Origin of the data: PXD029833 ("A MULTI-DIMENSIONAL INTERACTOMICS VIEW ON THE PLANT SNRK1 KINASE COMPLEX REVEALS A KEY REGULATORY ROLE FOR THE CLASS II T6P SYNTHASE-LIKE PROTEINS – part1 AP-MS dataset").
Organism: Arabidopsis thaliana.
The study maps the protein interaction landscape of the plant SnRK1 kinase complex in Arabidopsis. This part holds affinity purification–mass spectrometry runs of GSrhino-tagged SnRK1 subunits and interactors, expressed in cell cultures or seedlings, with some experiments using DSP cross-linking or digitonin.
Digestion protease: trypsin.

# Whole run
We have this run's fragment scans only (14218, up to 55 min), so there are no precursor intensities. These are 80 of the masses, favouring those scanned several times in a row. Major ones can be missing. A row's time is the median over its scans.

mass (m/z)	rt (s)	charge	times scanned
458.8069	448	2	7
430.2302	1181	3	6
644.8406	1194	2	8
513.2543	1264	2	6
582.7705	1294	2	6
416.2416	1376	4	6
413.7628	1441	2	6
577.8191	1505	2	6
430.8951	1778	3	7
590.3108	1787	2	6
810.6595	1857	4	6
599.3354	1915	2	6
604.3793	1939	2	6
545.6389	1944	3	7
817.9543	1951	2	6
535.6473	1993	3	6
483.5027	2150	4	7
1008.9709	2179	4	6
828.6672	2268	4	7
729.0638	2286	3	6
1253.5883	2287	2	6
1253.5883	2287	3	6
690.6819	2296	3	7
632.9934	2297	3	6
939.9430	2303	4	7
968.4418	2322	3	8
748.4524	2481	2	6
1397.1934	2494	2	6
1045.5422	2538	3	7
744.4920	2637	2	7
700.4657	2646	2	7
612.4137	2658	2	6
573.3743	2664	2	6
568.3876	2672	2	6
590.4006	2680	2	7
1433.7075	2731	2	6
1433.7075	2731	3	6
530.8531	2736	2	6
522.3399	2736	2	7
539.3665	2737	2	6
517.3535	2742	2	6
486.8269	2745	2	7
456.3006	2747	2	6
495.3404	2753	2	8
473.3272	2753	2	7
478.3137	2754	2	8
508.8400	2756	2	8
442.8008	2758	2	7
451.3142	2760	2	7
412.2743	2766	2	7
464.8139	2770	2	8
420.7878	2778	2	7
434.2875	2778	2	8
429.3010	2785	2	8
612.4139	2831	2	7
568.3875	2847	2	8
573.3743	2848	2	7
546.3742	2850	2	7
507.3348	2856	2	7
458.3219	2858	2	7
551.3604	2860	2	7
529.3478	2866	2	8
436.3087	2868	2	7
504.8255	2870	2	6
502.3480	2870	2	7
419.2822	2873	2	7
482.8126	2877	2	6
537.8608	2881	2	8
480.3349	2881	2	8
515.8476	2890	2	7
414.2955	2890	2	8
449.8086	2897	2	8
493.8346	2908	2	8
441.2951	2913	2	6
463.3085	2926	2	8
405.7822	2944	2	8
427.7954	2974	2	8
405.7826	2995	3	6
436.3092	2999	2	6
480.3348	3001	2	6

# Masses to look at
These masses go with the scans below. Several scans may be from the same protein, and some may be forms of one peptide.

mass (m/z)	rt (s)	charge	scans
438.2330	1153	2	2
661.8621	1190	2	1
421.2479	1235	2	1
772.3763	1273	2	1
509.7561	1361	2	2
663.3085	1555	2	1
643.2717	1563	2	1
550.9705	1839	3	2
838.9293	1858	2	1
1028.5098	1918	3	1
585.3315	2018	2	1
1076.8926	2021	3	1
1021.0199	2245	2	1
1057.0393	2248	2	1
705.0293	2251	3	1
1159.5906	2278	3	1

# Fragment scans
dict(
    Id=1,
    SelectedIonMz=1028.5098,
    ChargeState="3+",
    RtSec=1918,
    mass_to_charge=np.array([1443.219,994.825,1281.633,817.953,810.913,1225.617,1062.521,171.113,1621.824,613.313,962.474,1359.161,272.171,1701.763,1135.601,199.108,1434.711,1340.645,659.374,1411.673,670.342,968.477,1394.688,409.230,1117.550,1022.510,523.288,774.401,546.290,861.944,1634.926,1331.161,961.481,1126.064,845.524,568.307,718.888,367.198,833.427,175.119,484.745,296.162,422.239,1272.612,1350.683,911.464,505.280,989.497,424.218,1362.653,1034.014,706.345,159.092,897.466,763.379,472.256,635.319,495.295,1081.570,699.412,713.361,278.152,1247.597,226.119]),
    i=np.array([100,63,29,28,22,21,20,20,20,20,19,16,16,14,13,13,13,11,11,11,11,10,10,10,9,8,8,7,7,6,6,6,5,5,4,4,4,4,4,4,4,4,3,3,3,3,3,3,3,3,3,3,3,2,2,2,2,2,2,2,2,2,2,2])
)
Shortlist: {"AGLPSPM[+15.9949]RIGGSHAAN[+0.9840]HLESPSPSSLSPPGR via the M+2 peak": 0.30, "another sequence or form": 0.70}
Matched peaks: 175.119 [y1]; 495.295 [a6]; 505.280 [b6-H2O]; 523.288 [b6]; 774.401 [y15^2]; 897.466 [y9]; 962.474 [y19-H2O^2]; 1081.570 [y11]; 1411.673 [y28-H2O^2]

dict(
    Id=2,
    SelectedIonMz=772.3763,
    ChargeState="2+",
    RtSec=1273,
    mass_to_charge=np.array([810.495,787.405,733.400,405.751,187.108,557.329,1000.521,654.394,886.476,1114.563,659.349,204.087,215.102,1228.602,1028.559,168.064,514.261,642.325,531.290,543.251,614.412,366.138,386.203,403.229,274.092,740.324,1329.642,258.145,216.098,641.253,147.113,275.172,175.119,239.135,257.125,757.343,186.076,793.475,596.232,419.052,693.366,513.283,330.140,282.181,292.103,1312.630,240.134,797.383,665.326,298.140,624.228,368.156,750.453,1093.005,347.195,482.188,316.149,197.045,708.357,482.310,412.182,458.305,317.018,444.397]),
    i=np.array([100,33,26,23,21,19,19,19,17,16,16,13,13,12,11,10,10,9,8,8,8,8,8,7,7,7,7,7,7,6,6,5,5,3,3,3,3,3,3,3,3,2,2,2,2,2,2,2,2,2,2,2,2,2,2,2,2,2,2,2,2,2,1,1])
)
Shortlist: {"DVTNNNVQQQQQK": 0.99}
Matched peaks: 147.113 [y1]; 187.108 [a2]; 215.102 [b2]; 216.098 [internal-TN]; 257.125 [internal-QQ]; 258.145 [y2-NH3]; 275.172 [y2]; 298.140 [b3-H2O]; 316.149 [b3]; 330.140 [internal-TNN]; 386.203 [y3-NH3]; 403.229 [y3]; 412.182 [b4-H2O]; 514.261 [y4-NH3]; 531.290 [y4]; 641.253 [b6-NH3]; 642.325 [y5-NH3]; 659.349 [y5]; 665.326 [y11^2]; 740.324 [b7-NH3]; 757.343 [b7]; 787.405 [y6]; 886.476 [y7]; 1000.521 [y8]; 1114.563 [y9]; 1228.602 [y10]; 1312.630 [y11-NH3]; 1329.642 [y11]

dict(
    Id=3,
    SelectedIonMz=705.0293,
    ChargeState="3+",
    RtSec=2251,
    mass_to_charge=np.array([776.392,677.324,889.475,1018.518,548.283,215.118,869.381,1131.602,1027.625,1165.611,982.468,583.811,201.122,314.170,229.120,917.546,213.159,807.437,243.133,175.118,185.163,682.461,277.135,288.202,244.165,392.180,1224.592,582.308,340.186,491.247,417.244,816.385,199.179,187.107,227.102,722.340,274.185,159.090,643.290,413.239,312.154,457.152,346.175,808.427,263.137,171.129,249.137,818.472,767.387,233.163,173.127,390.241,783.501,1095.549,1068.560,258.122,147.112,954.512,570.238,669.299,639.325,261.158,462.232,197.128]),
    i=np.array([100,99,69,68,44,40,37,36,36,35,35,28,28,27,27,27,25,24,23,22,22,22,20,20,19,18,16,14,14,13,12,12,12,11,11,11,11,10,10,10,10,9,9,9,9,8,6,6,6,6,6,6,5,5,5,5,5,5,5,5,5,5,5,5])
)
Shortlist: {"VDVVDDPELLELVEMELR": 0.99}
Matched peaks: 175.118 [y1]; 185.163 [internal-LV-CO]; 187.107 [a2]; 213.159 [internal-LV]; 227.102 [internal-PE]; 243.133 [internal-EL]; 288.202 [y2]; 314.170 [b3]; 340.186 [internal-PEL]; 413.239 [b4]; 417.244 [y3]; 457.152 [internal-DDPE]; 548.283 [y4]; 582.308 [internal-PELLE]; 643.290 [b6]; 677.324 [y5]; 776.392 [y6]; 869.381 [b8]; 889.475 [y7]; 982.468 [b9]; 1018.518 [y8]; 1095.549 [b10]; 1131.602 [y9]; 1224.592 [b11]

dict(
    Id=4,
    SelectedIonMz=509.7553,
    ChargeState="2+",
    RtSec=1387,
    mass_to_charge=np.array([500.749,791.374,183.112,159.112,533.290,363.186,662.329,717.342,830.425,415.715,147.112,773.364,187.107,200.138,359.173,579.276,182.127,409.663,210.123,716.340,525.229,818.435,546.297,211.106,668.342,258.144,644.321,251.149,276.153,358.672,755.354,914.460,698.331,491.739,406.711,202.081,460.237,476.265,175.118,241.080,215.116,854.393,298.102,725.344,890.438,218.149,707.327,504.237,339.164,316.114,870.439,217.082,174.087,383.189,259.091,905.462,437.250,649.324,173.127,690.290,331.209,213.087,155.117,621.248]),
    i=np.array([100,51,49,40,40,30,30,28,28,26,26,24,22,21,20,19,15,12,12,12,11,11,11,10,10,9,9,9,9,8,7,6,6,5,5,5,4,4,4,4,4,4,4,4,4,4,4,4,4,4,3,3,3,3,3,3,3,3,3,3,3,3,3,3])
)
Shortlist: unknown

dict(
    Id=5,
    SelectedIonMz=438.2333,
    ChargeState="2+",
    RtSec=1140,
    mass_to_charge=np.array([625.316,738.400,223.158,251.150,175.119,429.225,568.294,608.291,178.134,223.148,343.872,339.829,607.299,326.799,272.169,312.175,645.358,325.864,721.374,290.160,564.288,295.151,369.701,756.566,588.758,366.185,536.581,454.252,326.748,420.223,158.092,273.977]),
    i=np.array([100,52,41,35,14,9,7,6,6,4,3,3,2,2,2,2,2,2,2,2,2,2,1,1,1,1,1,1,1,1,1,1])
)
Shortlist: {"HLGNAAHR": 0.99}
Matched peaks: 158.092 [y1-NH3]; 175.119 [y1]; 223.158 [a2]; 251.150 [b2]; 290.160 [b3-H2O]; 295.151 [y2-NH3]; 312.175 [y2]; 366.185 [y3-NH3]; 369.701 [y7^2]; 429.225 [p-H2O^2]; 454.252 [y4]; 564.288 [b6]; 568.294 [y5]; 608.291 [y6-NH3]; 625.316 [y6]; 721.374 [y7-NH3]; 738.400 [y7]

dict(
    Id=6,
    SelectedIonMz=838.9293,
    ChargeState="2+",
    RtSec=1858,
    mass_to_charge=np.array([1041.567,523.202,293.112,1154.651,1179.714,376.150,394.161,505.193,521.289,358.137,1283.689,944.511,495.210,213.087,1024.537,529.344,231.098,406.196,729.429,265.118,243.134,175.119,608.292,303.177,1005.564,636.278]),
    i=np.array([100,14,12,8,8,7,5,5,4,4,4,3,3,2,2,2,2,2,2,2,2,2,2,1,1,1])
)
Shortlist: {"ETYEIPSQAELIQR": 0.99}
Matched peaks: 175.119 [y1]; 213.087 [b2-H2O]; 231.098 [b2]; 243.134 [internal-EI]; 265.118 [internal-TY]; 293.112 [internal-YE]; 303.177 [y2]; 376.150 [b3-H2O]; 394.161 [b3]; 406.196 [internal-YEI]; 495.210 [a4]; 505.193 [b4-H2O]; 521.289 [y9^2]; 523.202 [b4]; 529.344 [y4]; 608.292 [a5]; 636.278 [b5]; 729.429 [y6]; 944.511 [y8]; 1024.537 [y9-NH3]; 1041.567 [y9]; 1154.651 [y10]; 1283.689 [y11]

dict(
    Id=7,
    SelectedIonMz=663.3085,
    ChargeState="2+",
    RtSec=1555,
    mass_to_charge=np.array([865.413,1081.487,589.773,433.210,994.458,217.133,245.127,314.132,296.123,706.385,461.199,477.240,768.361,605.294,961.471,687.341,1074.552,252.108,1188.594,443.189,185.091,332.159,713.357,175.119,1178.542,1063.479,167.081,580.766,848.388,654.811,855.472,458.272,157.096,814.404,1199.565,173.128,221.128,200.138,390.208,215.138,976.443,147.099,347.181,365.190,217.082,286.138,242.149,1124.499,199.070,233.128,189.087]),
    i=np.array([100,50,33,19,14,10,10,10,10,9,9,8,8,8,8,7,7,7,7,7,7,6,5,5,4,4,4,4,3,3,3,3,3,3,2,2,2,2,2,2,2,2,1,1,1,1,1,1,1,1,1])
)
Shortlist: {"FPSEPYQSQSR": 0.99}
Matched peaks: 157.096 [internal-PS-CO]; 167.081 [internal-PS-H2O]; 175.119 [y1]; 185.091 [internal-PS]; 189.087 [internal-SE-CO]; 199.070 [internal-SE-H2O]; 217.082 [internal-SE]; 217.133 [a2]; 245.127 [b2]; 296.123 [internal-PSE-H2O]; 314.132 [internal-PSE]; 332.159 [b3]; 390.208 [y3]; 433.210 [y7^2]; 443.189 [b4-H2O]; 461.199 [b4]; 477.240 [y4]; 580.766 [y10-H2O^2]; 589.773 [y10^2]; 605.294 [y5]; 768.361 [y6]; 848.388 [y7-NH3]; 865.413 [y7]; 976.443 [y8-H2O]; 994.458 [y8]; 1063.479 [y9-H2O]; 1081.487 [y9]; 1178.542 [y10]

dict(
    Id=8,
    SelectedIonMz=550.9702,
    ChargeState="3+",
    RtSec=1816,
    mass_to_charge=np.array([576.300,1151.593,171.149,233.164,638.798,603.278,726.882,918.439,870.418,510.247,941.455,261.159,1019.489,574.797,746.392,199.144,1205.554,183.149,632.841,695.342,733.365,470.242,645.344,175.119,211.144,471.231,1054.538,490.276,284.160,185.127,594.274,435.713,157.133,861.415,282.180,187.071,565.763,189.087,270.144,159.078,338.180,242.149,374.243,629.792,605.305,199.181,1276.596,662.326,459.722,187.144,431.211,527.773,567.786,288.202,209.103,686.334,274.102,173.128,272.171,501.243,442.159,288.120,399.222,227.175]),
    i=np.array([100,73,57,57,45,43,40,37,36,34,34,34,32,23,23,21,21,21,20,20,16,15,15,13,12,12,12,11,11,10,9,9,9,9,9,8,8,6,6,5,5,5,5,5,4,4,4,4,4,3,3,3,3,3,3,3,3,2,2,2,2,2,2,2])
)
Shortlist: unknown

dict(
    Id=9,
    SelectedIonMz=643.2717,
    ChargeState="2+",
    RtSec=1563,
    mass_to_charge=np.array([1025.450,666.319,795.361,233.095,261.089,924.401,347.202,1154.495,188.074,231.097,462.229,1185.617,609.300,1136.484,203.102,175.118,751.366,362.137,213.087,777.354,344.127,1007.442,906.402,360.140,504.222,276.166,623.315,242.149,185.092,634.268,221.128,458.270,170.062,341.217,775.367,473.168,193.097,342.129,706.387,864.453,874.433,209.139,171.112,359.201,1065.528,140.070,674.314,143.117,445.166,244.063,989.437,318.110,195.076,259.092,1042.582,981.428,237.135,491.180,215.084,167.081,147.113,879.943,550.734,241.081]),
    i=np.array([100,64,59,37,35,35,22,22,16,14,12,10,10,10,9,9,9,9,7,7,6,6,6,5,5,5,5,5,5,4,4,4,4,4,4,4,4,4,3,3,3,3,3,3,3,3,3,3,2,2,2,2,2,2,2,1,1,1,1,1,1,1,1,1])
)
Shortlist: {"METEEGFDATR": 0.99}
Matched peaks: 175.118 [y1]; 203.102 [internal-ET-CO]; 213.087 [internal-ET-H2O]; 231.097 [internal-ET]; 233.095 [a2]; 241.081 [internal-EE-H2O]; 259.092 [internal-EE]; 261.089 [b2]; 276.166 [y2]; 342.129 [internal-ETE-H2O]; 344.127 [b3-H2O]; 347.202 [y3]; 360.140 [internal-ETE]; 362.137 [b3]; 462.229 [y4]; 473.168 [b4-H2O]; 491.180 [b4]; 504.222 [y9-H2O^2]; 609.300 [y5]; 634.268 [p-H2O^2]; 666.319 [y6]; 777.354 [y7-H2O]; 795.361 [y7]; 924.401 [y8]; 1007.442 [y9-H2O]; 1025.450 [y9]; 1136.484 [y10-H2O]; 1154.495 [y10]

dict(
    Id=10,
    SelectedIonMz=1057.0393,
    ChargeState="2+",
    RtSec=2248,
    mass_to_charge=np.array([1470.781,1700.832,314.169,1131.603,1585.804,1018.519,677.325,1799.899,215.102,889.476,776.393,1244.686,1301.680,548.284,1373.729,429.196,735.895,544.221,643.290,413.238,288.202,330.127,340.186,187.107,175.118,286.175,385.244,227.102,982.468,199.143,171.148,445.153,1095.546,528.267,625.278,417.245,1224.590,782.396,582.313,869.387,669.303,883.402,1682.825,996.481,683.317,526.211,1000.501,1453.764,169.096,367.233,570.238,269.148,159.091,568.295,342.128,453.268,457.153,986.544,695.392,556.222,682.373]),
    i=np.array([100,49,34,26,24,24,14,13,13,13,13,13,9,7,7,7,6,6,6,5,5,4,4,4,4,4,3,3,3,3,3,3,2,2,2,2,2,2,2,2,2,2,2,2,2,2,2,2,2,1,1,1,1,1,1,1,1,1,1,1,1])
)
The same neutral mass as scan 3, at another charge and at about the same time. Shared peaks include that scan's y2, y3, y4, y5, y6, y7, y8 and y9.
Shortlist: {"VDVVDDPELLELVEMELR": 0.99}
Matched peaks: 171.148 [internal-VV-CO]; 175.118 [y1]; 187.107 [a2]; 199.143 [internal-VV]; 215.102 [b2]; 227.102 [internal-PE]; 286.175 [a3]; 288.202 [y2]; 314.169 [b3]; 330.127 [internal-VDD]; 340.186 [internal-PEL]; 342.128 [internal-DPE]; 385.244 [a4]; 413.238 [b4]; 417.245 [y3]; 429.196 [internal-DVVD]; 453.268 [internal-PELL]; 457.153 [internal-DDPE]; 528.267 [b5]; 548.284 [y4]; 582.313 [internal-PELLE]; 625.278 [b6-H2O]; 643.290 [b6]; 677.325 [y5]; 695.392 [internal-PELLEL]; 735.895 [y12^2]; 776.393 [y6]; 869.387 [b8]; 889.476 [y7]; 982.468 [b9]; 1000.501 [y8-H2O]; 1018.519 [y8]; 1095.546 [b10]; 1131.603 [y9]; 1224.590 [b11]; 1244.686 [y10]; 1373.729 [y11]; 1453.764 [y12-NH3]; 1470.781 [y12]; 1585.804 [y13]; 1682.825 [y14-H2O]; 1700.832 [y14]; 1799.899 [y15]

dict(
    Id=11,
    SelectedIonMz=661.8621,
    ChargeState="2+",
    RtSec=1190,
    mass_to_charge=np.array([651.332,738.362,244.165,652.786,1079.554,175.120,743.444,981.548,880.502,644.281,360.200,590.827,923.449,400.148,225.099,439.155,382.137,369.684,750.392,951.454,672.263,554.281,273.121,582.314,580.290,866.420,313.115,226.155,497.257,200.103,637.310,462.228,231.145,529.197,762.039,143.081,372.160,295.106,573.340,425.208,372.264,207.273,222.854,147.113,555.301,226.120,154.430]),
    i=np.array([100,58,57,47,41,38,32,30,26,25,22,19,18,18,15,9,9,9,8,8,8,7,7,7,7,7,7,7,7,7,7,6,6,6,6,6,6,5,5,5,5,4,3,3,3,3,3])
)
Shortlist: {"AAAQTHGISNKPK": 0.99}
Matched peaks: 143.081 [b2]; 147.113 [y1]; 226.155 [y2-H2O]; 244.165 [y2]; 372.264 [y3]; 425.208 [b5-H2O]; 555.301 [y10^2]; 573.340 [y5]; 580.290 [b6]; 582.314 [y11-NH3^2]; 590.827 [y11^2]; 637.310 [b7]; 743.444 [y7]; 750.392 [b8]; 880.502 [y8]; 951.454 [b10]; 981.548 [y9]; 1079.554 [b11]

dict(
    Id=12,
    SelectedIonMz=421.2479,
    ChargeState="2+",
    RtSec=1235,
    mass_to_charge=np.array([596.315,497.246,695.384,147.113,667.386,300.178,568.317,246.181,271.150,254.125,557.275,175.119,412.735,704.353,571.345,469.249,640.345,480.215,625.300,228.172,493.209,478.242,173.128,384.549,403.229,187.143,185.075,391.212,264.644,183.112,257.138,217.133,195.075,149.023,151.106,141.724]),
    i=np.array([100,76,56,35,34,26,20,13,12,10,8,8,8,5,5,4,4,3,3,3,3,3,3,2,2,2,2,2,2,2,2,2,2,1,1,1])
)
Shortlist: {"NRPEVVK": 0.90}
Matched peaks: 147.113 [y1]; 228.172 [y2-H2O]; 246.181 [y2]; 254.125 [b2-NH3]; 271.150 [b2]; 412.735 [p-NH3^2]; 469.249 [a4]; 480.215 [b4-NH3]; 497.246 [b4]; 568.317 [a5]; 571.345 [y5]; 596.315 [b5]; 667.386 [a6]; 695.384 [b6]

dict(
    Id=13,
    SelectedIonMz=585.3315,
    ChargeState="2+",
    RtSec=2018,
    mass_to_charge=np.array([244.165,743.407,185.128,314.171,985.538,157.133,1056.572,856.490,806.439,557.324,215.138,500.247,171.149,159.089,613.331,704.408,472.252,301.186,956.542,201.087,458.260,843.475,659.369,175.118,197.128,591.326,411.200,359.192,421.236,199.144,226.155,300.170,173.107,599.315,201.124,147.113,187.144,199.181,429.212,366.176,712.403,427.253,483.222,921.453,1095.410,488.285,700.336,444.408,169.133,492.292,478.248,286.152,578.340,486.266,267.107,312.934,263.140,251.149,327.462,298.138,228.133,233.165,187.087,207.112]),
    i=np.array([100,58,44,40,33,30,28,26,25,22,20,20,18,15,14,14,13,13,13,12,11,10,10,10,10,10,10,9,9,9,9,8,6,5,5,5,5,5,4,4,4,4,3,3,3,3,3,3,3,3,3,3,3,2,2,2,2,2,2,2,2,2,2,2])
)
Shortlist: {"LAELWVVDPK": 0.99}
Matched peaks: 147.113 [y1]; 157.133 [a2]; 159.089 [immonium W]; 171.149 [internal-VV-CO]; 185.128 [b2]; 199.144 [internal-VV]; 201.087 [internal-AE]; 226.155 [y2-H2O]; 244.165 [y2]; 286.152 [internal-WV]; 300.170 [internal-LW]; 314.171 [b3]; 359.192 [y3]; 411.200 [internal-ELW-H2O]; 427.253 [b4]; 429.212 [internal-ELW]; 458.260 [y4]; 500.247 [internal-AELW]; 557.324 [y5]; 613.331 [b5]; 712.403 [b6]; 743.407 [y6]; 856.490 [y7]; 985.538 [y8]; 1056.572 [y9]

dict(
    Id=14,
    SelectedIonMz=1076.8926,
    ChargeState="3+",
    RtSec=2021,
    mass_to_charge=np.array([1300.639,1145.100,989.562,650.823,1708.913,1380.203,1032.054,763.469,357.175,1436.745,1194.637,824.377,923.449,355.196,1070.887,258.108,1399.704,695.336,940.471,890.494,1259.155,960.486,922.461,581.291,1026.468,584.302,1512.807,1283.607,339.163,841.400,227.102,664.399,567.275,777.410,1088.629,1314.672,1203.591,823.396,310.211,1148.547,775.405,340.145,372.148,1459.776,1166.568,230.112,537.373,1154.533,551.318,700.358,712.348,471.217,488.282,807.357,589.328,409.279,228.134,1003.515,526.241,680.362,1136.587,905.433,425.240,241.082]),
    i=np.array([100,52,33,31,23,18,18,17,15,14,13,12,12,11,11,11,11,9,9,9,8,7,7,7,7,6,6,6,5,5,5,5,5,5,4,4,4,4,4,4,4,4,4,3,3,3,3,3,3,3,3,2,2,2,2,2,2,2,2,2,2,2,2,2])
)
Shortlist: {"QEVLNQEVPEPEKPVLVPGWGQWTNVQK": 0.99}
Matched peaks: 227.102 [internal-PE]; 228.134 [internal-LN]; 230.112 [a2]; 241.082 [b2-NH3]; 258.108 [b2]; 310.211 [internal-PVL]; 339.163 [b3-H2O]; 355.196 [internal-PEK]; 357.175 [b3]; 372.148 [internal-NQE]; 409.279 [internal-PVLV]; 471.217 [internal-NQEV]; 488.282 [y4]; 526.241 [internal-PGWGQ]; 551.318 [internal-PEKPV]; 567.275 [b5-NH3]; 581.291 [internal-PEPEK]; 584.302 [b5]; 589.328 [y5]; 650.823 [y11^2]; 664.399 [internal-PEKPVL]; 695.336 [b6-NH3]; 700.358 [y12^2]; 775.405 [y6]; 823.396 [b7-H2O]; 824.377 [b7-NH3]; 841.400 [b7]; 922.461 [b8-H2O]; 923.449 [b8-NH3]; 940.471 [b8]; 960.486 [y8]; 1032.054 [y18^2]; 1070.887 [p-H2O^3]; 1136.587 [y20-NH3^2]; 1145.100 [y20^2]; 1148.547 [b10-H2O]; 1166.568 [b10]; 1194.637 [y21^2]; 1203.591 [y10]; 1259.155 [y22^2]; 1283.607 [y11-NH3]; 1300.639 [y11]; 1314.672 [y23-NH3^2]; 1380.203 [y24^2]; 1399.704 [y12]; 1436.745 [y25^2]; 1708.913 [y15]

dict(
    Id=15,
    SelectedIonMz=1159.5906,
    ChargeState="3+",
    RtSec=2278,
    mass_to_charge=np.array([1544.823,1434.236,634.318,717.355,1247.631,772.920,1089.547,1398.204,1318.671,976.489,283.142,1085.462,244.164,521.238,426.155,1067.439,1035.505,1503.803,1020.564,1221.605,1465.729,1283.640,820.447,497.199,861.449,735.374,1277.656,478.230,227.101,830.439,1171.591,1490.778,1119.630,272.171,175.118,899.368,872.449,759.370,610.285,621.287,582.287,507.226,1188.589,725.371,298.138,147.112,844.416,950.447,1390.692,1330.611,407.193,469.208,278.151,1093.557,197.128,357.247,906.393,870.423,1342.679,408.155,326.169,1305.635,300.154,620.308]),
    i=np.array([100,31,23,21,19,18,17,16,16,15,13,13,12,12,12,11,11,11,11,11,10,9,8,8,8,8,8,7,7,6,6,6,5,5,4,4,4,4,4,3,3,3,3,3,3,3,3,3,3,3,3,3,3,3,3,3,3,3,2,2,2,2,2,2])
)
Shortlist: {"FYDALANQLVNQGHVLDLFASALDQVGVAEMK": 0.90}
Matched peaks: 147.112 [y1]; 278.151 [y2]; 283.142 [a2]; 300.154 [internal-DAL]; 407.193 [y3]; 408.155 [b3-H2O]; 469.208 [a4]; 478.230 [y4]; 497.199 [b4]; 582.287 [a5]; 610.285 [b5]; 634.318 [y6]; 844.416 [y8-NH3]; 861.449 [y8]; 906.393 [b8-NH3]; 976.489 [y9]; 1089.547 [y10]; 1171.591 [y22^2]; 1247.631 [y12]; 1277.656 [y24^2]; 1318.671 [y13]; 1434.236 [y27^2]; 1465.729 [y14]; 1490.778 [y28^2]

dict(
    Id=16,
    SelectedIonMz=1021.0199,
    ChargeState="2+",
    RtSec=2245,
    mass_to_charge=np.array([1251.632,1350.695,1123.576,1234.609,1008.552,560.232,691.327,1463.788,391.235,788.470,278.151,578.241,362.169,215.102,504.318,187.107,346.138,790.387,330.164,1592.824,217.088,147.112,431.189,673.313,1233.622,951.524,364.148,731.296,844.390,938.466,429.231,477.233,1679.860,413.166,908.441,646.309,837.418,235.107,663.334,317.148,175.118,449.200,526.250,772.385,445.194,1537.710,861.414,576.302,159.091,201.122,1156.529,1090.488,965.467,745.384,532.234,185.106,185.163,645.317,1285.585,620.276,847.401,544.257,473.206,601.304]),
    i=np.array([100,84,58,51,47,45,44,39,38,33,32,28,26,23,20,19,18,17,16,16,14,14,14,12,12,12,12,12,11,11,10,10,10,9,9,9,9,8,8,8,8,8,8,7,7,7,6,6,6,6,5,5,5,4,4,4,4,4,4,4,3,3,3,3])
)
Shortlist: {"DVFSELVQDGYGNLIIMK": 0.99}
Matched peaks: 147.112 [y1]; 187.107 [a2]; 215.102 [b2]; 235.107 [internal-FS]; 278.151 [y2]; 330.164 [internal-SEL]; 346.138 [internal-FSE-H2O]; 362.169 [b3]; 364.148 [internal-FSE]; 391.235 [y3]; 429.231 [internal-SELV]; 431.189 [b4-H2O]; 449.200 [b4]; 477.233 [internal-FSEL]; 504.318 [y4]; 560.232 [b5-H2O]; 578.241 [b5]; 663.334 [a6]; 673.313 [b6-H2O]; 691.327 [b6]; 772.385 [b7-H2O]; 788.470 [y7]; 790.387 [b7]; 951.524 [y8]; 1008.552 [y9]; 1090.488 [b10]; 1123.576 [y10]; 1233.622 [y11-H2O]; 1234.609 [y11-NH3]; 1251.632 [y11]; 1350.695 [y12]; 1463.788 [y13]; 1537.710 [b14]; 1592.824 [y14]; 1679.860 [y15]

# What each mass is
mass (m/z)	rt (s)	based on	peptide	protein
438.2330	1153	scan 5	HLGNAAHR	XRN3
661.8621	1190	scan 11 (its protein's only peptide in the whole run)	AAAQTHGISNKPK	Transcription initiation factor IIE subunit beta (A0A178UVI2) (rests on one peptide)
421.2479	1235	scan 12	NRPEVVK	Uncharacterized protein (A0A178V0R0)
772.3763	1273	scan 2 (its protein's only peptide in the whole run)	DVTNNNVQQQQQK	GAGA-binding transcriptional activator (A0A7G2E4T8) (rests on one peptide)
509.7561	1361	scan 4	unknown	-
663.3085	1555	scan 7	FPSEPYQSQSR	XRN3
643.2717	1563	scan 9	METEEGFDATR	SEC23B (or a close relative)
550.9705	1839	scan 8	unknown	-
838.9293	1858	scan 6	ETYEIPSQAELIQR	Uncharacterized protein (A0A178V0R0)
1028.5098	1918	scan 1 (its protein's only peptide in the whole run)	AGLPSPM[+15.9949]RIGGSHAAN[+0.9840]HLESPSPSSLSPPGR via the M+2 peak (only a guess)	srm102, if the peptide is right (rests on one peptide)
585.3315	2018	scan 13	LAELWVVDPK	BZIP18
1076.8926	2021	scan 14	QEVLNQEVPEPEKPVLVPGWGQWTNVQK	Uncharacterized protein (A0A178V0R0)
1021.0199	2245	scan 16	DVFSELVQDGYGNLIIMK	SMC3
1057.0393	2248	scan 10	VDVVDDPELLELVEMELR	TUFA
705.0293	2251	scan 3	VDVVDDPELLELVEMELR	TUFA
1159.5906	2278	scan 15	FYDALANQLVNQGHVLDLFASALDQVGVAEMK	SEC23B

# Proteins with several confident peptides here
- Scans 5 and 7: 2 peptides of 5'-3' exoribonuclease 3 (XRN3, Q9FQ03). These scans cover residues 858-865 and 937-947 of its 1020 residues.
- Scans 6, 12 and 14: 3 peptides of Uncharacterized protein (AXX17_At4g03010, A0A178V0R0). These scans cover residues 655-668, 684-711 and 795-801 of its 855 residues.
- Scans 9 and 15: 2 peptides of Protein transport protein SEC23 B (SEC23B, Q8H0S3). These scans cover residues 350-381 and 555-565 of its 783 residues. 1 of the peptides could also come from a close relative.